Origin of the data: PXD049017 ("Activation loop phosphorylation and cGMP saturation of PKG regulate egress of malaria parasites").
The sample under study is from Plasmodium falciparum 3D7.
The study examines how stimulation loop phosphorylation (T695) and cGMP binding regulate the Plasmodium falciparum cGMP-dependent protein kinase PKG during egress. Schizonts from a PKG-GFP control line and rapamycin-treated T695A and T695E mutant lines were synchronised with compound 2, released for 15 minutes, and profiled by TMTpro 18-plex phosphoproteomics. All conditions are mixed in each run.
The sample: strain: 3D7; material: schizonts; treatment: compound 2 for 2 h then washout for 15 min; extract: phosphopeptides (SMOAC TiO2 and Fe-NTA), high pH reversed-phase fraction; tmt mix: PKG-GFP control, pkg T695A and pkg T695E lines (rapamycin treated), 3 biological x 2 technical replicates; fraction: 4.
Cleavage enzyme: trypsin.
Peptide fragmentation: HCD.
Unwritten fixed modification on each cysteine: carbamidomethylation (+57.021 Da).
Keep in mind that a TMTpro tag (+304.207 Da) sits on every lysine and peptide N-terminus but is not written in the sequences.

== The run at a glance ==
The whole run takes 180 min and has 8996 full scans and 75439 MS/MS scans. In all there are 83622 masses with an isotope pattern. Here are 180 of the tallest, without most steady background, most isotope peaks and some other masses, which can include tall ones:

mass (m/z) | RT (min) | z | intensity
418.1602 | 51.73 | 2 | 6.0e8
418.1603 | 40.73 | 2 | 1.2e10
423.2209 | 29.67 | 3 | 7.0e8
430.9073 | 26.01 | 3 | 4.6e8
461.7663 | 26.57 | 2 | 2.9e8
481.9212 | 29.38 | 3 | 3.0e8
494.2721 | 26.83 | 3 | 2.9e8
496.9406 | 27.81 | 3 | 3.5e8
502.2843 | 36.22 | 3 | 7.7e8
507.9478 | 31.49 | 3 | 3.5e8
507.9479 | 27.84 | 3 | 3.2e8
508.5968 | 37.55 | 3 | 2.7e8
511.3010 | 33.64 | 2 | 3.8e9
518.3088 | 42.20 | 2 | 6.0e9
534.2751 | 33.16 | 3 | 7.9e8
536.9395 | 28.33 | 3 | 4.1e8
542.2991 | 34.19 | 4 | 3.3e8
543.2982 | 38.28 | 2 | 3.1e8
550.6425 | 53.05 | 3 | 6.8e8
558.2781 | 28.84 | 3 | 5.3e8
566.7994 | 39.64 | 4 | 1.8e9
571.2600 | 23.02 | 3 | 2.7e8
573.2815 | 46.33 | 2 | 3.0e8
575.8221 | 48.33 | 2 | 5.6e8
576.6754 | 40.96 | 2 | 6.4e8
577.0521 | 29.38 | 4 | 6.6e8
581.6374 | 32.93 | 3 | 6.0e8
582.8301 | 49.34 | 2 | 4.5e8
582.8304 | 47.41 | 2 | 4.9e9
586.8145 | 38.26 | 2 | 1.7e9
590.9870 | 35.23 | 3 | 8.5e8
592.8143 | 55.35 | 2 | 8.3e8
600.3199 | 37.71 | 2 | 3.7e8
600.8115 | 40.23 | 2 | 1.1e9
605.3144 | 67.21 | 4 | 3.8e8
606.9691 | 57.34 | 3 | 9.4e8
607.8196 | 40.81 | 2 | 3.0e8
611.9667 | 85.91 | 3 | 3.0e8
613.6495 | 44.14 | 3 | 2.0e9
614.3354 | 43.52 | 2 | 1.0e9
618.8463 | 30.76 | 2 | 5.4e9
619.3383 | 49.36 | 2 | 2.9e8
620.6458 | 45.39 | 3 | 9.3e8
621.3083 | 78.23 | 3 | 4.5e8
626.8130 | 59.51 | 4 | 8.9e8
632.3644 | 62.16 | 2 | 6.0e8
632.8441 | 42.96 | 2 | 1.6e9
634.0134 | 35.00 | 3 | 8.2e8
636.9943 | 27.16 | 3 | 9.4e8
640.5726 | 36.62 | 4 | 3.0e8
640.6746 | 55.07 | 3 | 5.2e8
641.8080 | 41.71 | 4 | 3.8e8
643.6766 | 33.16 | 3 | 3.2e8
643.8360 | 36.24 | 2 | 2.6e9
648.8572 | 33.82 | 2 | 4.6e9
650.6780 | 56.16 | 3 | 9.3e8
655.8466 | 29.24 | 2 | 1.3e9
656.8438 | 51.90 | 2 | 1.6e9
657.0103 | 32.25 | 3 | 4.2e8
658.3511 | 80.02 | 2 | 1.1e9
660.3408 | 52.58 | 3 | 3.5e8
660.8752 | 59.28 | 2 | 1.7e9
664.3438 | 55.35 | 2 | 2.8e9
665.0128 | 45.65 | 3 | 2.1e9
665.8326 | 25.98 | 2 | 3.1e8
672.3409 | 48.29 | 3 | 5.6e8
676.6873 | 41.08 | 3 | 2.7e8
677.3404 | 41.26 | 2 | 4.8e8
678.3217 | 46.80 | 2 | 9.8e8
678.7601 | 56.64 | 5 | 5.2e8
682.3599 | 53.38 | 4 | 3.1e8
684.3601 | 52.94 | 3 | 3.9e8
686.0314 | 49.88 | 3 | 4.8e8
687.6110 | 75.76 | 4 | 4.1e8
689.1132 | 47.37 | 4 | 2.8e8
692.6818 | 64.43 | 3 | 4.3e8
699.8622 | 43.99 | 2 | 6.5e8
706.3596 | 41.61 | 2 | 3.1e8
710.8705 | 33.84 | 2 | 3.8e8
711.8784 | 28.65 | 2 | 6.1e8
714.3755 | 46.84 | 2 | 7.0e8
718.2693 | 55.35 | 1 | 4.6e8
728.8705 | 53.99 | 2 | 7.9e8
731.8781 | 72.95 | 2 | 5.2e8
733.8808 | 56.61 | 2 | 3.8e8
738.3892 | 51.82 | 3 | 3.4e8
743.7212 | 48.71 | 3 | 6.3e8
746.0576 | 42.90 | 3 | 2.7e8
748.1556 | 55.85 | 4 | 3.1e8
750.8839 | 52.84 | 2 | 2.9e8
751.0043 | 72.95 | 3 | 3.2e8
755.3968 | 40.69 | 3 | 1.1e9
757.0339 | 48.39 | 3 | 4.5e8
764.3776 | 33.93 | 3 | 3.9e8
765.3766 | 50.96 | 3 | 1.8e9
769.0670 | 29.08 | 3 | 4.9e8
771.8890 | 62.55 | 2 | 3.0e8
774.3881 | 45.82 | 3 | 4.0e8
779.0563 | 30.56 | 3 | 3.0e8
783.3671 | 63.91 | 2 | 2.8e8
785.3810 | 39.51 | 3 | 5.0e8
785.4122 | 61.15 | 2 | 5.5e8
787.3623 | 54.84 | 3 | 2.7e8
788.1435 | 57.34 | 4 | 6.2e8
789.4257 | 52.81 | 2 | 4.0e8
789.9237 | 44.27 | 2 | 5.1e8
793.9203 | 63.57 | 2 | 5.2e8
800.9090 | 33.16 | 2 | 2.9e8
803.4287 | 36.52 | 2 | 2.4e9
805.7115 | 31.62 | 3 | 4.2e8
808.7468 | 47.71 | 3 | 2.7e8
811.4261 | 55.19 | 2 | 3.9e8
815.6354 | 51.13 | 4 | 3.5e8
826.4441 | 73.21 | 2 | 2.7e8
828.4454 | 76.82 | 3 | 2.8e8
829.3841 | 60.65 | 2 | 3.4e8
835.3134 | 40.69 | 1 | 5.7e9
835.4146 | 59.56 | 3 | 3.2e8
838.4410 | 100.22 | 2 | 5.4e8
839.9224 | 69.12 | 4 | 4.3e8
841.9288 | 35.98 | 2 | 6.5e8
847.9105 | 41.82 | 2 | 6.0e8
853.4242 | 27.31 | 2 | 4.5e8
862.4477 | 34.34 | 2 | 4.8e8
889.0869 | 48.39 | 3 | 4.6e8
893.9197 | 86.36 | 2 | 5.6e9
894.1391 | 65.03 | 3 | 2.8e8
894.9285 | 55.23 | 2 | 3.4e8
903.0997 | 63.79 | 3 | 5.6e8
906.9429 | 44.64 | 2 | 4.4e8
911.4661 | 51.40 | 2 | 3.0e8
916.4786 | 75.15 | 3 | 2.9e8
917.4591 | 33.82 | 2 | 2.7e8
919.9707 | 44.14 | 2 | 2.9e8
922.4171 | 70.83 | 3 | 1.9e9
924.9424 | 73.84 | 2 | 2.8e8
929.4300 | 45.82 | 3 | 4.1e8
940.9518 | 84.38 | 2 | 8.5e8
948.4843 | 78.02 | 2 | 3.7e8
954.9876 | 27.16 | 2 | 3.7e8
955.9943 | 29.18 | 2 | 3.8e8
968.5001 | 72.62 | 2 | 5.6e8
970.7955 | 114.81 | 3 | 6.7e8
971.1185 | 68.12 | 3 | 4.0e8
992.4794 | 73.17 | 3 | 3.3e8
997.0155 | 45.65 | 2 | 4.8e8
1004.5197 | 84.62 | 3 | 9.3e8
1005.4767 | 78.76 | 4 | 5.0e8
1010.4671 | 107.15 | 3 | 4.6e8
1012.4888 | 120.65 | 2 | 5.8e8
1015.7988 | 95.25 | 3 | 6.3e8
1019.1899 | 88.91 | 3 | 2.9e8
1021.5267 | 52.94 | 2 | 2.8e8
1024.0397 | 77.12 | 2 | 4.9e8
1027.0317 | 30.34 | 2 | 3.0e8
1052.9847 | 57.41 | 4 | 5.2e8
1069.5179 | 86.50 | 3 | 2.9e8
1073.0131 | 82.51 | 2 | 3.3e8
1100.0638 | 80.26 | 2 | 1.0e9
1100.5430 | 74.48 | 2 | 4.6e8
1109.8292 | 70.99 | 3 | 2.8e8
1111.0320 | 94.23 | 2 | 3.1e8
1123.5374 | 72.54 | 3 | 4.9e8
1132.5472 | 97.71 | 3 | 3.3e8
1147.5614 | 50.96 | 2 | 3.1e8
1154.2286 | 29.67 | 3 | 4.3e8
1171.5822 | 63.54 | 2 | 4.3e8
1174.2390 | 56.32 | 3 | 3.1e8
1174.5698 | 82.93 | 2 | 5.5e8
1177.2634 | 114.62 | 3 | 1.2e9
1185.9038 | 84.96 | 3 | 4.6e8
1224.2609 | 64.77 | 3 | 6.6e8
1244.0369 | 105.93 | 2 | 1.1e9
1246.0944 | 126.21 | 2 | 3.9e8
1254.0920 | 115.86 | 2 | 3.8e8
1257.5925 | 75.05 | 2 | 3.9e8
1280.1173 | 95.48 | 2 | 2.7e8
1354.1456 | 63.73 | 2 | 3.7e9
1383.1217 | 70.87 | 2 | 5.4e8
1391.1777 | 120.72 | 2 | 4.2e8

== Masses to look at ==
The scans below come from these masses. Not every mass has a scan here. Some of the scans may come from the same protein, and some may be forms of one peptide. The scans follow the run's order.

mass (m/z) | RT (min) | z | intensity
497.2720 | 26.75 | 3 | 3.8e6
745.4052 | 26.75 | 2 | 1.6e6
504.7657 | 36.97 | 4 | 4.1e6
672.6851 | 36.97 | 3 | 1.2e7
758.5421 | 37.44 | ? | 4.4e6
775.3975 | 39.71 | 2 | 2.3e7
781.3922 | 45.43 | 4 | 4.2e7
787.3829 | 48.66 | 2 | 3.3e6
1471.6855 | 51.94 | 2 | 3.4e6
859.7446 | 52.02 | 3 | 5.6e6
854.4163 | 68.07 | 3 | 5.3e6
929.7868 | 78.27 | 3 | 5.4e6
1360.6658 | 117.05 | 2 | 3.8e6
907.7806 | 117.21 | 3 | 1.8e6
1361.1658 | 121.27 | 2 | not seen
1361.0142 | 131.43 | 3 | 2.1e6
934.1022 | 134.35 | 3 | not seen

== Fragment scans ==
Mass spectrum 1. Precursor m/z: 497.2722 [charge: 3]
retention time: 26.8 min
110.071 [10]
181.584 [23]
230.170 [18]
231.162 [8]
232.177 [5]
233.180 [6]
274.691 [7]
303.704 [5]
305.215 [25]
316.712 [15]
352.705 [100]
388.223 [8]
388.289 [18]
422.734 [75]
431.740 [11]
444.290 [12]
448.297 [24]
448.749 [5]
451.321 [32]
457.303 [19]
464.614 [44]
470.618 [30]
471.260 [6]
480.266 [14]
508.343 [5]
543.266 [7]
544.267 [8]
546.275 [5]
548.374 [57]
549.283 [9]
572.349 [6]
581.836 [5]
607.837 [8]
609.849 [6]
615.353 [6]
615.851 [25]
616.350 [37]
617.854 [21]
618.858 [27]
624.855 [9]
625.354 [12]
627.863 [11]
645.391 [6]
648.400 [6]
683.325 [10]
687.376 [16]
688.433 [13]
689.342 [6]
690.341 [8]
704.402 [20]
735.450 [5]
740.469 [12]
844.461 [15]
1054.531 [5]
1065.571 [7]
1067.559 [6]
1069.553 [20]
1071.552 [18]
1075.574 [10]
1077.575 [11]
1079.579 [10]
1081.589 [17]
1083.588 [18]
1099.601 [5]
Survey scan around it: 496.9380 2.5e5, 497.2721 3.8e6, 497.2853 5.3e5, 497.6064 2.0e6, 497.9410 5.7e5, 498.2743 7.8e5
Sequences that fit:
1. RQDAS[Phospho]PK (confidence 99%)
Source protein: PIPK domain-containing protein (PF3D7_1412400, Q8ILX0)
Assignments:
110.071 [10] [?]
181.584 [23] [?]
230.170 [18] [?]
231.162 [8] [b(1)++]
232.177 [5] [?]
233.180 [6] [?]
274.691 [7] [y(2)++]
303.704 [5] [?]
305.215 [25] [tag ion]
316.712 [15] [?]
352.705 [100] [b(3)++]
388.223 [8] [b(4)++]
388.289 [18] [?]
422.734 [75] [b(5)-H3PO4++]
431.740 [11] [?]
444.290 [12] [?]
448.297 [24] [?]
448.749 [5] [?]
451.321 [32] [y(1)]
457.303 [19] [?]
464.614 [44] [p-H3PO4+++]
470.618 [30] [?]
471.260 [6] [b(6)-H3PO4++]
480.266 [14] [?]
508.343 [5] [?]
543.266 [7] [?]
544.267 [8] [?]
546.275 [5] [?]
548.374 [57] [y(2)]
549.283 [9] [?]
572.349 [6] [b(2)-NH3]
581.836 [5] [?]
607.837 [8] [?]
609.849 [6] [?]
615.353 [6] [?]
615.851 [25] [?]
616.350 [37] [?]
617.854 [21] [?]
618.858 [27] [?]
624.855 [9] [?]
625.354 [12] [?]
627.863 [11] [?]
645.391 [6] [?]
648.400 [6] [?]
683.325 [10] [?]
687.376 [16] [b(3)-NH3]
688.433 [13] [y(4)-H3PO4]
689.342 [6] [?]
690.341 [8] [?]
704.402 [20] [b(3)]
735.450 [5] [?]
740.469 [12] [?]
844.461 [15] [b(5)-H3PO4]
1054.531 [5] [?]
1065.571 [7] [?]
1067.559 [6] [?]
1069.553 [20] [?]
1071.552 [18] [?]
1075.574 [10] [?]
1077.575 [11] [?]
1079.579 [10] [?]
1081.589 [17] [?]
1083.588 [18] [?]
1099.601 [5] [?]

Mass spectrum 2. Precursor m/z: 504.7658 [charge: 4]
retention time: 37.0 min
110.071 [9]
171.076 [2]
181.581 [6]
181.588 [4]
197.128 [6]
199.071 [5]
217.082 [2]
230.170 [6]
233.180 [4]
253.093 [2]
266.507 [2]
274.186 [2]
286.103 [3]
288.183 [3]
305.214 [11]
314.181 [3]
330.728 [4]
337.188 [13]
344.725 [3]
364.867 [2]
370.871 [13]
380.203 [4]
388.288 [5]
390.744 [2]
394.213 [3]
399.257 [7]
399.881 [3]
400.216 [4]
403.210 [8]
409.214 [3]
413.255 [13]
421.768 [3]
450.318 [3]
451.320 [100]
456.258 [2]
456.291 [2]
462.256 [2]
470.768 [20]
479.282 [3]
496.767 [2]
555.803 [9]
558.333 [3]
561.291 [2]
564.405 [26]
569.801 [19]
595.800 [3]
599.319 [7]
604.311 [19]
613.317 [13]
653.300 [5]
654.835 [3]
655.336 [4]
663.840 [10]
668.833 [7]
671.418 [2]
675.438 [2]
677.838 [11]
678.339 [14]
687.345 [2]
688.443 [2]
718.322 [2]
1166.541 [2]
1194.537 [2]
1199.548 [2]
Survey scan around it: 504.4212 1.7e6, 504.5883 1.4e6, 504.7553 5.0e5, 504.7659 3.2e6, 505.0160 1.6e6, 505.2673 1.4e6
Sequences that fit:
1. RNIHDS[Phospho]ESEIK (confidence 90%)
2. RNIHDSES[Phospho]EIK (confidence 5%)
Positional isomers that this scan does not fully resolve.
Source protein: PIPK domain-containing protein (PF3D7_1412400, Q8ILX0)
Assignments for the leading candidate:
110.071 [9] [imm H]
171.076 [2] [?]
181.581 [6] [?]
181.588 [4] [?]
197.128 [6] [?]
199.071 [5] [internal ES-H2O]
217.082 [2] [internal ES]
230.170 [6] [?]
233.180 [4] [?]
253.093 [2] [internal HD]
266.507 [2] [?]
274.186 [2] [?]
286.103 [3] [?]
288.183 [3] [b(2)++]
305.214 [11] [tag ion]
314.181 [3] [b(5)+++]
330.728 [4] [?]
337.188 [13] [?]
344.725 [3] [b(3)++]
364.867 [2] [?]
370.871 [13] [?]
380.203 [4] [?]
388.288 [5] [?]
390.744 [2] [y(4)++]
394.213 [3] [?]
399.257 [7] [?]
399.881 [3] [?]
400.216 [4] [?]
403.210 [8] [?]
409.214 [3] [?]
413.255 [13] [b(4)++]
421.768 [3] [?]
450.318 [3] [?]
451.320 [100] [y(1)]
456.258 [2] [?]
456.291 [2] [?]
462.256 [2] [b(5)-NH3++]
470.768 [20] [b(5)++]
479.282 [3] [?]
496.767 [2] [?]
555.803 [9] [?]
558.333 [3] [b(2)-NH3]
561.291 [2] [?]
564.405 [26] [y(2)]
569.801 [19] [b(7)-H3PO4++]
595.800 [3] [?]
599.319 [7] [?]
604.311 [19] [?]
613.317 [13] [b(8)-H3PO4++]
653.300 [5] [b(8)-H2O++]
654.835 [3] [?]
655.336 [4] [?]
663.840 [10] [?]
668.833 [7] [?]
671.418 [2] [b(3)-NH3]
675.438 [2] [y(3)-H2O]
677.838 [11] [b(9)-H3PO4++]
678.339 [14] [b(9)-H3PO4++ 13C]
687.345 [2] [?]
688.443 [2] [b(3)]
718.322 [2] [?]
1166.541 [2] [?]
1194.537 [2] [?]
1199.548 [2] [?]

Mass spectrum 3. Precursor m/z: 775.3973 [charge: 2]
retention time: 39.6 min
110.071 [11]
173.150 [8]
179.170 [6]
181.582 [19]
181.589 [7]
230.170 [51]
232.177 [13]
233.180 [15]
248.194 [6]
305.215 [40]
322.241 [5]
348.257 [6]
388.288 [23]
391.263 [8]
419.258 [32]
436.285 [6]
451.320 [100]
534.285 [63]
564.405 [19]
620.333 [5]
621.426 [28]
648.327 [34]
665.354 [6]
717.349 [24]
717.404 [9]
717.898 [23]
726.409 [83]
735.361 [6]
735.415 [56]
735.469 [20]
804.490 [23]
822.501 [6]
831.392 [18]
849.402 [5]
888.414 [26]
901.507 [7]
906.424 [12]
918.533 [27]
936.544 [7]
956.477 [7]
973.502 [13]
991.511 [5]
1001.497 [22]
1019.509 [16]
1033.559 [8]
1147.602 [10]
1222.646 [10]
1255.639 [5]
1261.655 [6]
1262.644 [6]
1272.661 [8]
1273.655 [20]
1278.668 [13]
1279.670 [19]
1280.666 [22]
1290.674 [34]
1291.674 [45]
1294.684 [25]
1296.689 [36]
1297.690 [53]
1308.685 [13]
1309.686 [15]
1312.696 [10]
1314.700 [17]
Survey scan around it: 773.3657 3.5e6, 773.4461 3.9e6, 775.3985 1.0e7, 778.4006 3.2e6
Sequences that fit:
1. NDNS[Phospho]NGIK (confidence 99%)
Source protein: PIPK domain-containing protein (PF3D7_1412400, Q8ILX0)
Assignments:
110.071 [11] [?]
173.150 [8] [?]
179.170 [6] [?]
181.582 [19] [?]
181.589 [7] [?]
230.170 [51] [?]
232.177 [13] [?]
233.180 [15] [?]
248.194 [6] [?]
305.215 [40] [tag ion]
322.241 [5] [?]
348.257 [6] [?]
388.288 [23] [?]
391.263 [8] [a(1)]
419.258 [32] [b(1)]
436.285 [6] [?]
451.320 [100] [y(1)]
534.285 [63] [b(2)]
564.405 [19] [y(2)]
620.333 [5] [a(3)]
621.426 [28] [y(3)]
648.327 [34] [b(3)]
665.354 [6] [?]
717.349 [24] [b(4)-H3PO4]
717.404 [9] [?]
717.898 [23] [?]
726.409 [83] [p-H3PO4++]
735.361 [6] [?]
735.415 [56] [?]
735.469 [20] [y(4)]
804.490 [23] [y(5)-H3PO4]
822.501 [6] [?]
831.392 [18] [b(5)-H3PO4]
849.402 [5] [?]
888.414 [26] [b(6)-H3PO4]
901.507 [7] [?]
906.424 [12] [?]
918.533 [27] [y(6)-H3PO4]
936.544 [7] [?]
956.477 [7] [?]
973.502 [13] [?]
991.511 [5] [?]
1001.497 [22] [b(7)-H3PO4]
1019.509 [16] [?]
1033.559 [8] [y(7)-H3PO4]
1147.602 [10] [?]
1222.646 [10] [?]
1255.639 [5] [?]
1261.655 [6] [?]
1262.644 [6] [?]
1272.661 [8] [?]
1273.655 [20] [?]
1278.668 [13] [?]
1279.670 [19] [?]
1280.666 [22] [?]
1290.674 [34] [?]
1291.674 [45] [?]
1294.684 [25] [?]
1296.689 [36] [?]
1297.690 [53] [?]
1308.685 [13] [?]
1309.686 [15] [?]
1312.696 [10] [?]
1314.700 [17] [?]

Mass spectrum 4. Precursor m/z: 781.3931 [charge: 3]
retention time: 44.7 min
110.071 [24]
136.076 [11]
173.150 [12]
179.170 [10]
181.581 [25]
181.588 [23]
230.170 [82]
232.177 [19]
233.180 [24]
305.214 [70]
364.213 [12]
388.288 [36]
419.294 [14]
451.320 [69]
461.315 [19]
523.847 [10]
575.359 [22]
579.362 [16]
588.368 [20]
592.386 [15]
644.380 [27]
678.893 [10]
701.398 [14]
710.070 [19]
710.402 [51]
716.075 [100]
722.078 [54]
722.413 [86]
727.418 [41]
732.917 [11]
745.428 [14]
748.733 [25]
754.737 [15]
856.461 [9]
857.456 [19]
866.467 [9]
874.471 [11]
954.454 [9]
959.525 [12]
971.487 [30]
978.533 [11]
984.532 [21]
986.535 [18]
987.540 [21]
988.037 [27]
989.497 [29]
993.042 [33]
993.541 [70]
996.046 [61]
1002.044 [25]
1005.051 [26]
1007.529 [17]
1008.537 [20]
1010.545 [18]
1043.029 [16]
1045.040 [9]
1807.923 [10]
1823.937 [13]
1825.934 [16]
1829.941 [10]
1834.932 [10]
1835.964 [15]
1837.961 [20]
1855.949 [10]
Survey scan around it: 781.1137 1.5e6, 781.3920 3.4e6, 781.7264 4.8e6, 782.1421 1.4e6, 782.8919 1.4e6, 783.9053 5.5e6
Sequences that fit:
1. RNS[Phospho]TEDEY[Phospho]KK (confidence 65%)
2. RNST[Phospho]EDEY[Phospho]KK (confidence 20%)
Positional isomers that this scan does not fully resolve.
Source protein: Uncharacterized protein (PF3D7_1238500, Q8I538)
Assignments for the leading candidate:
110.071 [24] [?]
136.076 [11] [imm Y]
173.150 [12] [?]
179.170 [10] [?]
181.581 [25] [?]
181.588 [23] [?]
230.170 [82] [?]
232.177 [19] [?]
233.180 [24] [?]
305.214 [70] [tag ion]
364.213 [12] [?]
388.288 [36] [?]
419.294 [14] [?]
451.320 [69] [y(1)]
461.315 [19] [b(1)]
523.847 [10] [?]
575.359 [22] [b(2)]
579.362 [16] [?]
588.368 [20] [?]
592.386 [15] [?]
644.380 [27] [b(3)-H3PO4]
678.893 [10] [?]
701.398 [14] [?]
710.070 [19] [?]
710.402 [51] [?]
716.075 [100] [?]
722.078 [54] [?]
722.413 [86] [?]
727.418 [41] [?]
732.917 [11] [?]
745.428 [14] [b(4)-H3PO4]
748.733 [25] [p-H3PO4+++]
754.737 [15] [?]
856.461 [9] [?]
857.456 [19] [?]
866.467 [9] [?]
874.471 [11] [b(5)-H3PO4]
954.454 [9] [b(5)-H2O]
959.525 [12] [?]
971.487 [30] [?]
978.533 [11] [?]
984.532 [21] [?]
986.535 [18] [?]
987.540 [21] [?]
988.037 [27] [?]
989.497 [29] [b(6)-H3PO4]
993.042 [33] [?]
993.541 [70] [?]
996.046 [61] [?]
1002.044 [25] [?]
1005.051 [26] [?]
1007.529 [17] [?]
1008.537 [20] [?]
1010.545 [18] [?]
1043.029 [16] [?]
1045.040 [9] [?]
1807.923 [10] [?]
1823.937 [13] [?]
1825.934 [16] [?]
1829.941 [10] [?]
1834.932 [10] [?]
1835.964 [15] [?]
1837.961 [20] [?]
1855.949 [10] [?]

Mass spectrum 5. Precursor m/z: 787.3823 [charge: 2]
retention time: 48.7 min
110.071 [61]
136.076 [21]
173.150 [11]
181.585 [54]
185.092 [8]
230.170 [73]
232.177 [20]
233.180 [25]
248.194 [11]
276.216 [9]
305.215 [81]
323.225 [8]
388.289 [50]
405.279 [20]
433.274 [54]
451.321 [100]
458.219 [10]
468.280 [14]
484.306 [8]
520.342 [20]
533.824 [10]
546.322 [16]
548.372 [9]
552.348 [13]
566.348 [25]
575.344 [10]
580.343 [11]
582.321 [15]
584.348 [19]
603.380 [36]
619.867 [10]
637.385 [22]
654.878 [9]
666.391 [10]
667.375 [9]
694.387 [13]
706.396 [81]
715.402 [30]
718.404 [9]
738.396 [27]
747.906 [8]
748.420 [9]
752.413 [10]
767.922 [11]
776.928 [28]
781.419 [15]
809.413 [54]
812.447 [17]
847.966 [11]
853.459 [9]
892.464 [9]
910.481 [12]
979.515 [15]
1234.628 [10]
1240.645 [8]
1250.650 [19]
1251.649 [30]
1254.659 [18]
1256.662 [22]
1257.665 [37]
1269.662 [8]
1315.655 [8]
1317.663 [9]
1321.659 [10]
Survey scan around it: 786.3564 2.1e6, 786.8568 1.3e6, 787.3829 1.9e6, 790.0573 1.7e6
Sequences that fit:
1. QFNDM[Oxidation]S[Phospho]K (confidence 99%)
Source protein: Uncharacterized protein (PF3D7_1238500, Q8I538)
Assignments:
110.071 [61] [?]
136.076 [21] [?]
173.150 [11] [?]
181.585 [54] [?]
185.092 [8] [?]
230.170 [73] [?]
232.177 [20] [?]
233.180 [25] [?]
248.194 [11] [?]
276.216 [9] [?]
305.215 [81] [tag ion]
323.225 [8] [?]
388.289 [50] [?]
405.279 [20] [a(1)]
433.274 [54] [b(1)]
451.321 [100] [y(1)]
458.219 [10] [?]
468.280 [14] [?]
484.306 [8] [?]
520.342 [20] [y(2)-H3PO4]
533.824 [10] [?]
546.322 [16] [?]
548.372 [9] [?]
552.348 [13] [a(2)]
566.348 [25] [?]
575.344 [10] [?]
580.343 [11] [b(2)]
582.321 [15] [?]
584.348 [19] [?]
603.380 [36] [?]
619.867 [10] [?]
637.385 [22] [?]
654.878 [9] [?]
666.391 [10] [a(3)]
667.375 [9] [y(3)-H3PO4]
694.387 [13] [b(3)]
706.396 [81] [?]
715.402 [30] [?]
718.404 [9] [?]
738.396 [27] [p-H3PO4++]
747.906 [8] [?]
748.420 [9] [?]
752.413 [10] [?]
767.922 [11] [?]
776.928 [28] [?]
781.419 [15] [a(4)]
809.413 [54] [b(4)]
812.447 [17] [?]
847.966 [11] [?]
853.459 [9] [?]
892.464 [9] [?]
910.481 [12] [?]
979.515 [15] [?]
1234.628 [10] [?]
1240.645 [8] [?]
1250.650 [19] [?]
1251.649 [30] [?]
1254.659 [18] [?]
1256.662 [22] [?]
1257.665 [37] [?]
1269.662 [8] [?]
1315.655 [8] [?]
1317.663 [9] [?]
1321.659 [10] [?]

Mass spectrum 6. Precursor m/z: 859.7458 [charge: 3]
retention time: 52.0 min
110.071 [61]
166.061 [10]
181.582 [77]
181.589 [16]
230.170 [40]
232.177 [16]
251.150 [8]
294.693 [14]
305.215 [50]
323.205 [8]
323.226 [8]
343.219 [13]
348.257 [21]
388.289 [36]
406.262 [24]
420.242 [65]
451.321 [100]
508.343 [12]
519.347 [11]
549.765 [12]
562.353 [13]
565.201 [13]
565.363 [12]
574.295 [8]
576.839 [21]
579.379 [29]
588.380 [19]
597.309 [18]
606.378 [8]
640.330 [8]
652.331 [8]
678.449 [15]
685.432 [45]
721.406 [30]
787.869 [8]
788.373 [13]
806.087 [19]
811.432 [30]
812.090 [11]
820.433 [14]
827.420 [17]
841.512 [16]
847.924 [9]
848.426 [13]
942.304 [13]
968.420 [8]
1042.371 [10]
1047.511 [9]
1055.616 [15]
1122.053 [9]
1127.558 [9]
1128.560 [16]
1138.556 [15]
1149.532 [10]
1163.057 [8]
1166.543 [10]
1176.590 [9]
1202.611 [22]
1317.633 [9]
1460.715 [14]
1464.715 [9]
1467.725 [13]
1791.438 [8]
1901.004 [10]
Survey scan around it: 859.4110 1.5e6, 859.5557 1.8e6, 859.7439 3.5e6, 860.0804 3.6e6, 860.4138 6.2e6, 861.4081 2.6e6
Sequences that fit:
1. TISDNRSDNM[Oxidation]S[Phospho]DYVQK (confidence 95%)
Source protein: Uncharacterized protein (PF3D7_1238500, Q8I538)
Assignments:
110.071 [61] [?]
166.061 [10] [?]
181.582 [77] [?]
181.589 [16] [?]
230.170 [40] [?]
232.177 [16] [?]
251.150 [8] [?]
294.693 [14] [?]
305.215 [50] [tag ion]
323.205 [8] [?]
323.226 [8] [?]
343.219 [13] [?]
348.257 [21] [?]
388.289 [36] [?]
406.262 [24] [b(1)]
420.242 [65] [?]
451.321 [100] [y(1)]
508.343 [12] [?]
519.347 [11] [b(2)]
549.765 [12] [?]
562.353 [13] [y(2)-NH3]
565.201 [13] [?]
565.363 [12] [?]
574.295 [8] [?]
576.839 [21] [?]
579.379 [29] [y(2)]
588.380 [19] [?]
597.309 [18] [b(8)++]
606.378 [8] [b(3)]
640.330 [8] [?]
652.331 [8] [?]
678.449 [15] [y(3)]
685.432 [45] [?]
721.406 [30] [b(4)]
787.869 [8] [?]
788.373 [13] [?]
806.087 [19] [?]
811.432 [30] [?]
812.090 [11] [?]
820.433 [14] [?]
827.420 [17] [?]
841.512 [16] [y(4)]
847.924 [9] [?]
848.426 [13] [?]
942.304 [13] [?]
968.420 [8] [?]
1042.371 [10] [?]
1047.511 [9] [?]
1055.616 [15] [?]
1122.053 [9] [?]
1127.558 [9] [?]
1128.560 [16] [?]
1138.556 [15] [?]
1149.532 [10] [?]
1163.057 [8] [?]
1166.543 [10] [?]
1176.590 [9] [b(8)-NH3]
1202.611 [22] [?]
1317.633 [9] [?]
1460.715 [14] [?]
1464.715 [9] [?]
1467.725 [13] [?]
1791.438 [8] [?]
1901.004 [10] [?]

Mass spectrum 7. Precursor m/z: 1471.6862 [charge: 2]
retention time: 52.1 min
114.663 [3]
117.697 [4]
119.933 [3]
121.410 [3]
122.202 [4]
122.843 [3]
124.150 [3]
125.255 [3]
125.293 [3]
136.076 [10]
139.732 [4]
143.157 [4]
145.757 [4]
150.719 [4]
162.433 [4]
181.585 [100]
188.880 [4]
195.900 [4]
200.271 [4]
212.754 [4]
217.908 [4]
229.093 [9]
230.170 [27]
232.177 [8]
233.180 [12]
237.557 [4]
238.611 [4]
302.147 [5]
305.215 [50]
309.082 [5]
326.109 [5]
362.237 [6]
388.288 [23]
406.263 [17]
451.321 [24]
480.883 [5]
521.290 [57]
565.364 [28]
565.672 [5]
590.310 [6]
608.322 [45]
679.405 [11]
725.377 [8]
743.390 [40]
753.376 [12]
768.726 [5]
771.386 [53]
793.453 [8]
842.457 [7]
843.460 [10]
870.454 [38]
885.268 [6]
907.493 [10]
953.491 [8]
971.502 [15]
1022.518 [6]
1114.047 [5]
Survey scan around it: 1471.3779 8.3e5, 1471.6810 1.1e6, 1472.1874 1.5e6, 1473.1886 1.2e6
Sequences that fit:
1. TDSYVTTYDNNNNNDNNNNK (confidence 99%)
Source protein: PIPK domain-containing protein (PF3D7_1412400, Q8ILX0)
Assignments:
114.663 [3] [?]
117.697 [4] [?]
119.933 [3] [?]
121.410 [3] [?]
122.202 [4] [?]
122.843 [3] [?]
124.150 [3] [?]
125.255 [3] [?]
125.293 [3] [?]
136.076 [10] [imm Y]
139.732 [4] [?]
143.157 [4] [?]
145.757 [4] [?]
150.719 [4] [?]
162.433 [4] [?]
181.585 [100] [?]
188.880 [4] [?]
195.900 [4] [?]
200.271 [4] [?]
212.754 [4] [?]
217.908 [4] [?]
229.093 [9] [internal NN]
230.170 [27] [?]
232.177 [8] [?]
233.180 [12] [?]
237.557 [4] [?]
238.611 [4] [?]
302.147 [5] [?]
305.215 [50] [tag ion]
309.082 [5] [?]
326.109 [5] [?]
362.237 [6] [?]
388.288 [23] [?]
406.263 [17] [b(1)]
451.321 [24] [y(1)]
480.883 [5] [?]
521.290 [57] [b(2)]
565.364 [28] [y(2)]
565.672 [5] [?]
590.310 [6] [b(3)-H2O]
608.322 [45] [b(3)]
679.405 [11] [y(3)]
725.377 [8] [?]
743.390 [40] [a(4)]
753.376 [12] [b(4)-H2O]
768.726 [5] [?]
771.386 [53] [b(4)]
793.453 [8] [y(4)]
842.457 [7] [a(5)]
843.460 [10] [?]
870.454 [38] [b(5)]
885.268 [6] [?]
907.493 [10] [y(5)]
953.491 [8] [b(6)-H2O]
971.502 [15] [b(6)]
1022.518 [6] [y(6)]
1114.047 [5] [?]

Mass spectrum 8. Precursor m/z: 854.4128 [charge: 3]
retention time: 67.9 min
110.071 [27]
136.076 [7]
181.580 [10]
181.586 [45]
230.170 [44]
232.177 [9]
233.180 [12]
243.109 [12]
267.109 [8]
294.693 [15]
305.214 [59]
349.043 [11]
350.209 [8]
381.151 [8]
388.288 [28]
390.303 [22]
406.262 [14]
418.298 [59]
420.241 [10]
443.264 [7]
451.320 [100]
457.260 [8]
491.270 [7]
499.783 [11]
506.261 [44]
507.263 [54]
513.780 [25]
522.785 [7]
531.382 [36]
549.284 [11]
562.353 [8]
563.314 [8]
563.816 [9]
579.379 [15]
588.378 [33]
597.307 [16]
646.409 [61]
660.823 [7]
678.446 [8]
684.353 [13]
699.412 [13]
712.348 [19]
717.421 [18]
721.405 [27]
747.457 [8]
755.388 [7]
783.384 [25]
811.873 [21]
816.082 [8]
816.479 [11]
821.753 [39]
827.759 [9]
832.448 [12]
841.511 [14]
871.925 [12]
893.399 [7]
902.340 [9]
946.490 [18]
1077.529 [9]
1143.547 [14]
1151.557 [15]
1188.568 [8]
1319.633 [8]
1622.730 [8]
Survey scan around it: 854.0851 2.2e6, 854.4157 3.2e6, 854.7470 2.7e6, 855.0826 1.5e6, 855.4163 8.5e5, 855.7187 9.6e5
Relative to scan 6, this peptide measures about 16.00 Da lighter. Shared peaks include scan 6's b(1), b(4), b(8)++, y(1), y(2), y(3) and y(4).
Sequences that fit:
1. TISDNRSDNMS[Phospho]DYVQK (confidence 85%)
Source protein: Uncharacterized protein (PF3D7_1238500, Q8I538)
Assignments:
110.071 [27] [?]
136.076 [7] [imm Y]
181.580 [10] [?]
181.586 [45] [?]
230.170 [44] [?]
232.177 [9] [?]
233.180 [12] [?]
243.109 [12] [?]
267.109 [8] [?]
294.693 [15] [?]
305.214 [59] [tag ion]
349.043 [11] [?]
350.209 [8] [?]
381.151 [8] [?]
388.288 [28] [?]
390.303 [22] [?]
406.262 [14] [b(1)]
418.298 [59] [?]
420.241 [10] [?]
443.264 [7] [?]
451.320 [100] [y(1)]
457.260 [8] [?]
491.270 [7] [?]
499.783 [11] [?]
506.261 [44] [?]
507.263 [54] [?]
513.780 [25] [?]
522.785 [7] [?]
531.382 [36] [?]
549.284 [11] [?]
562.353 [8] [y(2)-NH3]
563.314 [8] [?]
563.816 [9] [?]
579.379 [15] [y(2)]
588.378 [33] [?]
597.307 [16] [b(8)++]
646.409 [61] [?]
660.823 [7] [?]
678.446 [8] [y(3)]
684.353 [13] [?]
699.412 [13] [?]
712.348 [19] [?]
717.421 [18] [?]
721.405 [27] [b(4)]
747.457 [8] [?]
755.388 [7] [?]
783.384 [25] [?]
811.873 [21] [b(12)-H3PO4++]
816.082 [8] [?]
816.479 [11] [?]
821.753 [39] [p-H3PO4+++]
827.759 [9] [?]
832.448 [12] [?]
841.511 [14] [y(4)]
871.925 [12] [y(12)-H3PO4++]
893.399 [7] [b(13)-H3PO4++]
902.340 [9] [?]
946.490 [18] [?]
1077.529 [9] [?]
1143.547 [14] [?]
1151.557 [15] [?]
1188.568 [8] [?]
1319.633 [8] [?]
1622.730 [8] [b(12)-H3PO4]
Probable second peptide in the scan: IIDTS[Phospho]NNVNQMNDEHK, charge 3, m/z 854.08; its peaks: 531.382: b(2); 588.378: y(2); 646.409: b(3); 717.421: y(3); 747.457: b(4); 832.448: y(4); 946.490: y(5); 1077.529: y(6); 1319.633: y(8)

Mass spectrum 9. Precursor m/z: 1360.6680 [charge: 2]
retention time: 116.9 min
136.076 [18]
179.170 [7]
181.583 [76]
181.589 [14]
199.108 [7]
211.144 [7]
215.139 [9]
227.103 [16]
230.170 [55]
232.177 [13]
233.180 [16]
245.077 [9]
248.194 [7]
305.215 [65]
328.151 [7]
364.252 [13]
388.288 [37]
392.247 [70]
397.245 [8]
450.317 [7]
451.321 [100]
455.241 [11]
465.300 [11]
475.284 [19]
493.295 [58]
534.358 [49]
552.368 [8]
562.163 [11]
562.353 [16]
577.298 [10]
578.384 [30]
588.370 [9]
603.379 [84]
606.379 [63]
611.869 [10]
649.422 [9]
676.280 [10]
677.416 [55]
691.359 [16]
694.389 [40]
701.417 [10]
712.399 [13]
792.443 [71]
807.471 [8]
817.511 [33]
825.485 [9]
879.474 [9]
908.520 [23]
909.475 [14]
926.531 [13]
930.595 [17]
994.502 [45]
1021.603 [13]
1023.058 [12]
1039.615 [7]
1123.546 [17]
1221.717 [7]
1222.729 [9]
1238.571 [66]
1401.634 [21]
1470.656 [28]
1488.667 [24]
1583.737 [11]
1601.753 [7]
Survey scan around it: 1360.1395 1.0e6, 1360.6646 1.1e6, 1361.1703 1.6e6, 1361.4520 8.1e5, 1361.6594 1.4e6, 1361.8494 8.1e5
Sequences that fit:
1. STLADSDEDYSIIT[Phospho]LCTK (confidence 55%)
2. STLADSDEDYSIITLCT[Phospho]K (confidence 45%)
Positional isomers that this scan does not fully resolve.
Source protein: Calcium-dependent protein kinase 5 (CDPK5, A0A5K1K8H0)
Assignments for the leading candidate:
136.076 [18] [imm Y]
179.170 [7] [?]
181.583 [76] [?]
181.589 [14] [?]
199.108 [7] [?]
211.144 [7] [?]
215.139 [9] [internal TL]
227.103 [16] [?]
230.170 [55] [?]
232.177 [13] [?]
233.180 [16] [?]
245.077 [9] [internal DE]
248.194 [7] [?]
305.215 [65] [tag ion]
328.151 [7] [?]
364.252 [13] [a(1)]
388.288 [37] [?]
392.247 [70] [b(1)]
397.245 [8] [?]
450.317 [7] [?]
451.321 [100] [y(1)]
455.241 [11] [?]
465.300 [11] [a(2)]
475.284 [19] [b(2)-H2O]
493.295 [58] [b(2)]
534.358 [49] [y(2)-H2O]
552.368 [8] [y(2)]
562.163 [11] [?]
562.353 [16] [?]
577.298 [10] [?]
578.384 [30] [a(3)]
588.370 [9] [b(3)-H2O]
603.379 [84] [?]
606.379 [63] [b(3)]
611.869 [10] [?]
649.422 [9] [a(4)]
676.280 [10] [?]
677.416 [55] [b(4)]
691.359 [16] [?]
694.389 [40] [y(3)-H2O]
701.417 [10] [?]
712.399 [13] [y(3)]
792.443 [71] [b(5)]
807.471 [8] [y(4)-H2O]
817.511 [33] [?]
825.485 [9] [y(4)]
879.474 [9] [b(6)]
908.520 [23] [y(5)-H3PO4]
909.475 [14] [?]
926.531 [13] [?]
930.595 [17] [?]
994.502 [45] [b(7)]
1021.603 [13] [y(6)-H3PO4]
1023.058 [12] [?]
1039.615 [7] [?]
1123.546 [17] [b(8)]
1221.717 [7] [y(8)-H3PO4]
1222.729 [9] [y(8)-H3PO4 13C]
1238.571 [66] [b(9)]
1401.634 [21] [b(10)]
1470.656 [28] [b(11)-H2O]
1488.667 [24] [b(11)]
1583.737 [11] [b(12)-H2O]
1601.753 [7] [b(12)]

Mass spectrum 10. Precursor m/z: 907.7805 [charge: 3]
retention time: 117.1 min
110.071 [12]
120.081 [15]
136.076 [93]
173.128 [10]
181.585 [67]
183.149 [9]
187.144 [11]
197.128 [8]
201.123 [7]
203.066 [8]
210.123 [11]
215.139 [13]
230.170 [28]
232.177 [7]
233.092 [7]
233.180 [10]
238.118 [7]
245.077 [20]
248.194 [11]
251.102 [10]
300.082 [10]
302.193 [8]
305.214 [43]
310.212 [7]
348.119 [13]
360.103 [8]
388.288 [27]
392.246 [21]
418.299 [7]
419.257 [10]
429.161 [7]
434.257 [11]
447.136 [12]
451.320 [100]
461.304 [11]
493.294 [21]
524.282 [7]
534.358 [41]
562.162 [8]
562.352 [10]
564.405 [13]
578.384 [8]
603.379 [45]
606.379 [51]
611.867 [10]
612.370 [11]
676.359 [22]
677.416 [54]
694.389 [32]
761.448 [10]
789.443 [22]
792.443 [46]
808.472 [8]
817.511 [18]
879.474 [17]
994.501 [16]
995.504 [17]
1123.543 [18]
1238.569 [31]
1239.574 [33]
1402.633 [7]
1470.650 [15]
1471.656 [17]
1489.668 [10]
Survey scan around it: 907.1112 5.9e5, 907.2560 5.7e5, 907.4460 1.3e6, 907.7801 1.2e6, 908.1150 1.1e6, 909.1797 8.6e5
Sequences that fit:
1. STLADSDEDYSIITLCT[Phospho]K via the M+1 peak (confidence 98%)
Source protein: Calcium-dependent protein kinase 5 (CDPK5, A0A5K1K8H0)
Assignments:
110.071 [12] [?]
120.081 [15] [?]
136.076 [93] [imm Y]
173.128 [10] [internal SI-CO]
181.585 [67] [?]
183.149 [9] [?]
187.144 [11] [internal TL-CO]
197.128 [8] [internal TL-H2O]
201.123 [7] [internal SI]
203.066 [8] [internal DS]
210.123 [11] [?]
215.139 [13] [internal TL]
230.170 [28] [?]
232.177 [7] [?]
233.092 [7] [internal YS-H2O]
233.180 [10] [?]
238.118 [7] [?]
245.077 [20] [internal DE]
248.194 [11] [?]
251.102 [10] [internal YS]
300.082 [10] [?]
302.193 [8] [?]
305.214 [43] [tag ion]
310.212 [7] [?]
348.119 [13] [?]
360.103 [8] [internal DED]
388.288 [27] [?]
392.246 [21] [b(1)]
418.299 [7] [?]
419.257 [10] [?]
429.161 [7] [?]
434.257 [11] [?]
447.136 [12] [internal DSDE]
451.320 [100] [y(1)]
461.304 [11] [?]
493.294 [21] [b(2)]
524.282 [7] [?]
534.358 [41] [y(2)-H3PO4]
562.162 [8] [?]
562.352 [10] [?]
564.405 [13] [?]
578.384 [8] [a(3)]
603.379 [45] [?]
606.379 [51] [b(3)]
611.867 [10] [?]
612.370 [11] [?]
676.359 [22] [?]
677.416 [54] [b(4)]
694.389 [32] [y(3)-H3PO4]
761.448 [10] [?]
789.443 [22] [?]
792.443 [46] [b(5)]
808.472 [8] [?]
817.511 [18] [?]
879.474 [17] [b(6)]
994.501 [16] [b(7)]
995.504 [17] [b(7) 13C]
1123.543 [18] [b(8)]
1238.569 [31] [b(9)]
1239.574 [33] [b(9) 13C]
1402.633 [7] [?]
1470.650 [15] [b(11)-H2O]
1471.656 [17] [b(11)-H2O 13C]
1489.668 [10] [?]

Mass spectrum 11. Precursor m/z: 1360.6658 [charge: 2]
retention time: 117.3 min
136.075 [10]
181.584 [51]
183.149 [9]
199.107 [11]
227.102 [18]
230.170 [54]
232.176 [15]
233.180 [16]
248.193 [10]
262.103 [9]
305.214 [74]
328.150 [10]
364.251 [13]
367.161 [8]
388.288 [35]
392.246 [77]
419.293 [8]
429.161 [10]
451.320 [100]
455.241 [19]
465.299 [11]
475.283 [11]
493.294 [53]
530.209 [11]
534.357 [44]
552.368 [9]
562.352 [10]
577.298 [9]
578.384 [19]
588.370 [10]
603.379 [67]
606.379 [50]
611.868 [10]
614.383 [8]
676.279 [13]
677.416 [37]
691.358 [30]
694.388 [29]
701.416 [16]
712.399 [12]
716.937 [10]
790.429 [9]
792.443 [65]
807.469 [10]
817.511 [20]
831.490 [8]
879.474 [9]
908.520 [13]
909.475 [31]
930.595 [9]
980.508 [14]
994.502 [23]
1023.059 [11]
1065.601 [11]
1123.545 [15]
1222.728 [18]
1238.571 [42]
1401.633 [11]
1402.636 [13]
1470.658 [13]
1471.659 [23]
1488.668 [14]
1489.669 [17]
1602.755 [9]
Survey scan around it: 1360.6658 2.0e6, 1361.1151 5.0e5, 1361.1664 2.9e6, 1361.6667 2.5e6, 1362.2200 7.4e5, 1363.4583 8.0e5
Sequences that fit:
1. STLADSDEDYSIITLCT[Phospho]K (confidence 80%)
2. STLADSDEDYSIIT[Phospho]LCTK (confidence 20%)
Positional isomers that this scan does not fully resolve.
Source protein: Calcium-dependent protein kinase 5 (CDPK5, A0A5K1K8H0)
Assignments for the leading candidate:
136.075 [10] [imm Y]
181.584 [51] [?]
183.149 [9] [?]
199.107 [11] [?]
227.102 [18] [?]
230.170 [54] [?]
232.176 [15] [?]
233.180 [16] [?]
248.193 [10] [?]
262.103 [9] [?]
305.214 [74] [tag ion]
328.150 [10] [?]
364.251 [13] [a(1)]
367.161 [8] [?]
388.288 [35] [?]
392.246 [77] [b(1)]
419.293 [8] [?]
429.161 [10] [?]
451.320 [100] [y(1)]
455.241 [19] [?]
465.299 [11] [a(2)]
475.283 [11] [b(2)-H2O]
493.294 [53] [b(2)]
530.209 [11] [?]
534.357 [44] [y(2)-H3PO4]
552.368 [9] [?]
562.352 [10] [?]
577.298 [9] [?]
578.384 [19] [a(3)]
588.370 [10] [b(3)-H2O]
603.379 [67] [?]
606.379 [50] [b(3)]
611.868 [10] [?]
614.383 [8] [?]
676.279 [13] [?]
677.416 [37] [b(4)]
691.358 [30] [?]
694.388 [29] [y(3)-H3PO4]
701.416 [16] [?]
712.399 [12] [?]
716.937 [10] [?]
790.429 [9] [?]
792.443 [65] [b(5)]
807.469 [10] [y(4)-H3PO4]
817.511 [20] [?]
831.490 [8] [?]
879.474 [9] [b(6)]
908.520 [13] [y(5)-H3PO4]
909.475 [31] [?]
930.595 [9] [?]
980.508 [14] [?]
994.502 [23] [b(7)]
1023.059 [11] [?]
1065.601 [11] [?]
1123.545 [15] [b(8)]
1222.728 [18] [?]
1238.571 [42] [b(9)]
1401.633 [11] [b(10)]
1402.636 [13] [b(10) 13C]
1470.658 [13] [b(11)-H2O]
1471.659 [23] [?]
1488.668 [14] [b(11)]
1489.669 [17] [b(11) 13C]
1602.755 [9] [?]

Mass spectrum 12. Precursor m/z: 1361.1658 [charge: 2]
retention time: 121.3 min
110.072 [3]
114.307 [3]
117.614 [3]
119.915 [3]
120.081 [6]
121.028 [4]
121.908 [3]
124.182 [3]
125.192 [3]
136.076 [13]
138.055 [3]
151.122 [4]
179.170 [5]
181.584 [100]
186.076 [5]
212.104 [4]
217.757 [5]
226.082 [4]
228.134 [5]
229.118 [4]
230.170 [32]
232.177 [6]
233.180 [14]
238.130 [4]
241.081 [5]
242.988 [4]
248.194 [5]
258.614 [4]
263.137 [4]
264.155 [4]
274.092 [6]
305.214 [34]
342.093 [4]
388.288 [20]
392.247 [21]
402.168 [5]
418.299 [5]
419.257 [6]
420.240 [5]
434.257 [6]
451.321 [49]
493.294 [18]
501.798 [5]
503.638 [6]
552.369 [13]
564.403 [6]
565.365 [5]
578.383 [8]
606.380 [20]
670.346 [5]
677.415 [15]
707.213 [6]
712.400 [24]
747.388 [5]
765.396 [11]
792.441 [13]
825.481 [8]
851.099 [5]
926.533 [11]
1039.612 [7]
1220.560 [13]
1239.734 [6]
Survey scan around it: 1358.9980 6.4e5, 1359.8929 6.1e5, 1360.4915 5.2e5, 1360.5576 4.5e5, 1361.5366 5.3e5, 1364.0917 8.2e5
Sequences that fit:
1. STLADS[Phospho]DEDYSIITLCTK via the M+1 peak (confidence 98%)
Source protein: Calcium-dependent protein kinase 5 (CDPK5, A0A5K1K8H0)
Assignments:
110.072 [3] [?]
114.307 [3] [?]
117.614 [3] [?]
119.915 [3] [?]
120.081 [6] [?]
121.028 [4] [?]
121.908 [3] [?]
124.182 [3] [?]
125.192 [3] [?]
136.076 [13] [imm Y]
138.055 [3] [?]
151.122 [4] [?]
179.170 [5] [?]
181.584 [100] [?]
186.076 [5] [?]
212.104 [4] [?]
217.757 [5] [?]
226.082 [4] [?]
228.134 [5] [?]
229.118 [4] [?]
230.170 [32] [?]
232.177 [6] [?]
233.180 [14] [?]
238.130 [4] [?]
241.081 [5] [?]
242.988 [4] [?]
248.194 [5] [?]
258.614 [4] [?]
263.137 [4] [?]
264.155 [4] [?]
274.092 [6] [?]
305.214 [34] [tag ion]
342.093 [4] [?]
388.288 [20] [?]
392.247 [21] [b(1)]
402.168 [5] [?]
418.299 [5] [?]
419.257 [6] [?]
420.240 [5] [?]
434.257 [6] [?]
451.321 [49] [y(1)]
493.294 [18] [b(2)]
501.798 [5] [?]
503.638 [6] [?]
552.369 [13] [y(2)]
564.403 [6] [?]
565.365 [5] [?]
578.383 [8] [a(3)]
606.380 [20] [b(3)]
670.346 [5] [?]
677.415 [15] [b(4)]
707.213 [6] [?]
712.400 [24] [y(3)]
747.388 [5] [?]
765.396 [11] [?]
792.441 [13] [b(5)]
825.481 [8] [y(4)]
851.099 [5] [?]
926.533 [11] [y(5)]
1039.612 [7] [y(6)]
1220.560 [13] [b(9)-H3PO4]
1239.734 [6] [y(8)]

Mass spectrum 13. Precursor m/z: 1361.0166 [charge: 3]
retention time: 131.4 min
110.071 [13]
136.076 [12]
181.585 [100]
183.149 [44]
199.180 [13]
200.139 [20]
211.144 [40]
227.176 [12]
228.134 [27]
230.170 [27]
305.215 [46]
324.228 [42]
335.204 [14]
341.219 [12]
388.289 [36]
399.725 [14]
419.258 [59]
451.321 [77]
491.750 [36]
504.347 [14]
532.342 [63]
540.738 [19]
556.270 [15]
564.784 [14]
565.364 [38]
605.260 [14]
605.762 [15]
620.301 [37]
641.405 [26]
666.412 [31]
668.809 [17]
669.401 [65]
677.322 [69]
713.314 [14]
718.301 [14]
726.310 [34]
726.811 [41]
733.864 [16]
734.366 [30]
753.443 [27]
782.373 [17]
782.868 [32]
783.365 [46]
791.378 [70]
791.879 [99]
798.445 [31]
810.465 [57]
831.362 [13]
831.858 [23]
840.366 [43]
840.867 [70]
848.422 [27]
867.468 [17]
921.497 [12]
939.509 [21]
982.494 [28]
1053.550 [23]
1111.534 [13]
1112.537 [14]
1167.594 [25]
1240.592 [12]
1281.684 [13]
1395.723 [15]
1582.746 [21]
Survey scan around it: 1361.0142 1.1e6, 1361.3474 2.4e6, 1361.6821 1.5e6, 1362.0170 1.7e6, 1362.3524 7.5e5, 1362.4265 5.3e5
Sequences that fit:
1. NLHES[Phospho]DEQNIDILTDEPILLNLNNEGSTNK (confidence 99%)
Source protein: Uncharacterized protein (PF3D7_1238500, Q8I538)
Assignments:
110.071 [13] [imm H]
136.076 [12] [?]
181.585 [100] [?]
183.149 [44] [internal PI-CO]
199.180 [13] [internal IL-CO]
200.139 [20] [internal NI-CO]
211.144 [40] [internal PI]
227.176 [12] [internal IL]
228.134 [27] [internal NI]
230.170 [27] [?]
305.215 [46] [tag ion]
324.228 [42] [internal PIL]
335.204 [14] [b(3)++]
341.219 [12] [internal LLN]
388.289 [36] [?]
399.725 [14] [b(4)++]
419.258 [59] [b(1)]
451.321 [77] [y(1)]
491.750 [36] [b(6)-H3PO4++]
504.347 [14] [a(2)]
532.342 [63] [b(2)]
540.738 [19] [b(6)++]
556.270 [15] [b(7)-H3PO4++]
564.784 [14] [?]
565.364 [38] [y(2)]
605.260 [14] [b(7)++]
605.762 [15] [b(7)++ 13C]
620.301 [37] [b(8)-H3PO4++]
641.405 [26] [a(3)]
666.412 [31] [y(3)]
668.809 [17] [?]
669.401 [65] [b(3)]
677.322 [69] [b(9)-H3PO4++]
713.314 [14] [?]
718.301 [14] [?]
726.310 [34] [b(9)++]
726.811 [41] [b(9)++ 13C]
733.864 [16] [b(10)-H3PO4++]
734.366 [30] [?]
753.443 [27] [y(4)]
782.373 [17] [?]
782.868 [32] [?]
783.365 [46] [?]
791.378 [70] [b(11)-H3PO4++]
791.879 [99] [b(11)-H3PO4++ 13C]
798.445 [31] [b(4)]
810.465 [57] [y(5)]
831.362 [13] [b(11)-H2O++]
831.858 [23] [b(11)-NH3++]
840.366 [43] [b(11)++]
840.867 [70] [b(11)++ 13C]
848.422 [27] [?]
867.468 [17] [b(5)-H3PO4]
921.497 [12] [y(6)-H2O]
939.509 [21] [y(6)]
982.494 [28] [b(6)-H3PO4]
1053.550 [23] [y(7)]
1111.534 [13] [b(7)-H3PO4]
1112.537 [14] [b(7)-H3PO4 13C]
1167.594 [25] [y(8)]
1240.592 [12] [?]
1281.684 [13] [?]
1395.723 [15] [?]
1582.746 [21] [?]

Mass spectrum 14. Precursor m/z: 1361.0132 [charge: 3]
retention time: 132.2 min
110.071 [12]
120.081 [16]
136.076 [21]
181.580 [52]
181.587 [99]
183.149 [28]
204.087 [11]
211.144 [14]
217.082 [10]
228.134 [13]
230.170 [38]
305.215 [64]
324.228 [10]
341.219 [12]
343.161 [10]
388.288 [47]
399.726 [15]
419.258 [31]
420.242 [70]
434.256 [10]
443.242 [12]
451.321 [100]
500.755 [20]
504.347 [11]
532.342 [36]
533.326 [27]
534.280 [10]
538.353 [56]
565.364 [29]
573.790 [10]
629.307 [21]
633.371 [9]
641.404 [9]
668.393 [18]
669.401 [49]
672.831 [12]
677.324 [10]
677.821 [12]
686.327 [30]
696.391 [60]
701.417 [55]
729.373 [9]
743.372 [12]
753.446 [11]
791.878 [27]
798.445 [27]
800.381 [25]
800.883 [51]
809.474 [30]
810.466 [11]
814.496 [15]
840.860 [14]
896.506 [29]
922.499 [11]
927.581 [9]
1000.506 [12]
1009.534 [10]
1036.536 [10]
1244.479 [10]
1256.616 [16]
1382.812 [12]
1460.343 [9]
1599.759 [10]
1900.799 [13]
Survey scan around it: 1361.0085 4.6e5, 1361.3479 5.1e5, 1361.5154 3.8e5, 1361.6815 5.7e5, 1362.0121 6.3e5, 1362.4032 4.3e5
Same precursor as scan 13. A modification may sit on another residue here, which would move the fragments between the two sites. Recurring here: scan 13's b(2), b(3), b(4), b(4)++, y(1), y(2), y(4) and y(5).
Sequences that fit:
1. NLHESDEQNIDILT[Phospho]DEPILLNLNNEGSTNK (confidence 90%)
Source protein: Uncharacterized protein (PF3D7_1238500, Q8I538)
Assignments:
110.071 [12] [imm H]
120.081 [16] [?]
136.076 [21] [?]
181.580 [52] [?]
181.587 [99] [?]
183.149 [28] [?]
204.087 [11] [?]
211.144 [14] [?]
217.082 [10] [?]
228.134 [13] [?]
230.170 [38] [?]
305.215 [64] [tag ion]
324.228 [10] [internal PIL]
341.219 [12] [internal LLN]
343.161 [10] [internal NID]
388.288 [47] [?]
399.726 [15] [b(4)++]
419.258 [31] [b(1)]
420.242 [70] [?]
434.256 [10] [?]
443.242 [12] [b(5)++]
451.321 [100] [y(1)]
500.755 [20] [b(6)++]
504.347 [11] [a(2)]
532.342 [36] [b(2)]
533.326 [27] [?]
534.280 [10] [?]
538.353 [56] [?]
565.364 [29] [y(2)]
573.790 [10] [?]
629.307 [21] [b(8)++]
633.371 [9] [?]
641.404 [9] [a(3)]
668.393 [18] [?]
669.401 [49] [b(3)]
672.831 [12] [?]
677.324 [10] [b(9)-H2O++]
677.821 [12] [b(9)-NH3++]
686.327 [30] [b(9)++]
696.391 [60] [?]
701.417 [55] [?]
729.373 [9] [?]
743.372 [12] [?]
753.446 [11] [y(4)]
791.878 [27] [b(11)-NH3++]
798.445 [27] [b(4)]
800.381 [25] [b(11)++]
800.883 [51] [?]
809.474 [30] [?]
810.466 [11] [y(5)]
814.496 [15] [?]
840.860 [14] [?]
896.506 [29] [?]
922.499 [11] [?]
927.581 [9] [?]
1000.506 [12] [b(6)]
1009.534 [10] [?]
1036.536 [10] [?]
1244.479 [10] [?]
1256.616 [16] [?]
1382.812 [12] [?]
1460.343 [9] [?]
1599.759 [10] [b(11)]
1900.799 [13] [?]

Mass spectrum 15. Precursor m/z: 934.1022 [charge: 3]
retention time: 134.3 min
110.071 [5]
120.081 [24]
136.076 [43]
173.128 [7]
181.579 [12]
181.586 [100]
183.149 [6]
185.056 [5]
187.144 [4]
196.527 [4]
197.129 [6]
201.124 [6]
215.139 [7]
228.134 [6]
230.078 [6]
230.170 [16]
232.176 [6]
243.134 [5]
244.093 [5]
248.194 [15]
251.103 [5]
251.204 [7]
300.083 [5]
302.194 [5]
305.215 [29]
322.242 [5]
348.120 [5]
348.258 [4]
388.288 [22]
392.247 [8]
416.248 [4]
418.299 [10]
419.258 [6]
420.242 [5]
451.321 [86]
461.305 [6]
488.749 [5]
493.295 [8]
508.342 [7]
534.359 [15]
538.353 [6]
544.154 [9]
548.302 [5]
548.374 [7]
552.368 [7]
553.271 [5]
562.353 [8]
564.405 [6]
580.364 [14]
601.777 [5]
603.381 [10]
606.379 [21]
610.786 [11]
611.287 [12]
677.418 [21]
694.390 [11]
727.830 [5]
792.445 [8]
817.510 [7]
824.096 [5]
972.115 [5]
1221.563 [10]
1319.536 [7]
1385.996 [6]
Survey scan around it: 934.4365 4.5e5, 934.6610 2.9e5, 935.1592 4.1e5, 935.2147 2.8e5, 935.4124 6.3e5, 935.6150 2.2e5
Sequences that fit:
1. STLADS[Phospho]DEDYS[Phospho]IITLCTK (confidence 35%)
2. STLADS[Phospho]DEDYSIIT[Phospho]LCTK (confidence 25%)
3. STLADS[Phospho]DEDYSIITLCT[Phospho]K (confidence 20%)
4. STLADS[Phospho]DEDY[Phospho]SIITLCTK (confidence 10%)
Positional isomers that this scan does not fully resolve.
Source protein: Calcium-dependent protein kinase 5 (CDPK5, A0A5K1K8H0)
Assignments for the leading candidate:
110.071 [5] [?]
120.081 [24] [?]
136.076 [43] [imm Y]
173.128 [7] [?]
181.579 [12] [?]
181.586 [100] [?]
183.149 [6] [?]
185.056 [5] [?]
187.144 [4] [?]
196.527 [4] [?]
197.129 [6] [?]
201.124 [6] [?]
215.139 [7] [?]
228.134 [6] [?]
230.078 [6] [?]
230.170 [16] [?]
232.176 [6] [?]
243.134 [5] [?]
244.093 [5] [?]
248.194 [15] [?]
251.103 [5] [?]
251.204 [7] [?]
300.083 [5] [?]
302.194 [5] [?]
305.215 [29] [tag ion]
322.242 [5] [?]
348.120 [5] [?]
348.258 [4] [?]
388.288 [22] [?]
392.247 [8] [b(1)]
416.248 [4] [?]
418.299 [10] [?]
419.258 [6] [?]
420.242 [5] [?]
451.321 [86] [y(1)]
461.305 [6] [?]
488.749 [5] [?]
493.295 [8] [b(2)]
508.342 [7] [?]
534.359 [15] [y(2)-H2O]
538.353 [6] [?]
544.154 [9] [?]
548.302 [5] [?]
548.374 [7] [?]
552.368 [7] [y(2)]
553.271 [5] [?]
562.353 [8] [?]
564.405 [6] [?]
580.364 [14] [?]
601.777 [5] [?]
603.381 [10] [?]
606.379 [21] [b(3)]
610.786 [11] [?]
611.287 [12] [?]
677.418 [21] [b(4)]
694.390 [11] [y(3)-H2O]
727.830 [5] [?]
792.445 [8] [b(5)]
817.510 [7] [?]
824.096 [5] [?]
972.115 [5] [?]
1221.563 [10] [?]
1319.536 [7] [?]
1385.996 [6] [?]

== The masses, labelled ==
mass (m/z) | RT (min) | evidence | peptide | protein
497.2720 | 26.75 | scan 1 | RQDAS[Phospho]PK | PIPK domain-containing protein (Q8ILX0)
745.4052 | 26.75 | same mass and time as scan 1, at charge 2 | RQDAS[Phospho]PK | PIPK domain-containing protein (Q8ILX0)
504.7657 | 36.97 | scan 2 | RNIHDS[Phospho]ESEIK (site uncertain) | PIPK domain-containing protein (Q8ILX0)
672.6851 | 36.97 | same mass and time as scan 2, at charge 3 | RNIHDS[Phospho]ESEIK (site uncertain) | PIPK domain-containing protein (Q8ILX0)
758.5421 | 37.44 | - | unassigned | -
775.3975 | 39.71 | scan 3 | NDNS[Phospho]NGIK | PIPK domain-containing protein (Q8ILX0)
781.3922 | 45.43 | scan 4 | RNS[Phospho]TEDEY[Phospho]KK (site uncertain) | Uncharacterized protein (Q8I538)
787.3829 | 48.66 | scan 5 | QFNDM[Oxidation]S[Phospho]K | Uncharacterized protein (Q8I538)
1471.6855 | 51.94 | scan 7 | TDSYVTTYDNNNNNDNNNNK | PIPK domain-containing protein (Q8ILX0)
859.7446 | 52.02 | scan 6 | TISDNRSDNM[Oxidation]S[Phospho]DYVQK | Uncharacterized protein (Q8I538)
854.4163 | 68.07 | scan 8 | TISDNRSDNMS[Phospho]DYVQK | Uncharacterized protein (Q8I538)
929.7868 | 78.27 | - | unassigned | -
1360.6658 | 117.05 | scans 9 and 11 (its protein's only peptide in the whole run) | STLADSDEDYSIITLCT[Phospho]K (site uncertain) | CDPK5 (rests on one peptide)
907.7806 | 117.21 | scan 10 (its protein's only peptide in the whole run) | STLADSDEDYSIITLCT[Phospho]K via the M+1 peak | CDPK5 (rests on one peptide)
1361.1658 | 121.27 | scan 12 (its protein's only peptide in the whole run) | STLADS[Phospho]DEDYSIITLCTK via the M+1 peak | CDPK5 (rests on one peptide)
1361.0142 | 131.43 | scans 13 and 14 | NLHES[Phospho]DEQNIDILTDEPILLNLNNEGSTNK | Uncharacterized protein (Q8I538)
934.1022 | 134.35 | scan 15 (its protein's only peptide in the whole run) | STLADS[Phospho]DEDYS[Phospho]IITLCTK (site uncertain) | CDPK5 (rests on one peptide)

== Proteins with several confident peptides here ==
- Scans 1, 2, 3 and 7: 4 peptides of PIPK domain-containing protein (PF3D7_1412400, Q8ILX0). These scans cover residues 83-89, 1752-1779 and 1826-1836 of its 3218 residues.
- Scans 4, 5, 6, 8, 13 and 14: 4 peptides of Uncharacterized protein (PF3D7_1238500, Q8I538). These scans cover residues 573-582, 689-718, 960-975 and 998-1004 of its 1812 residues.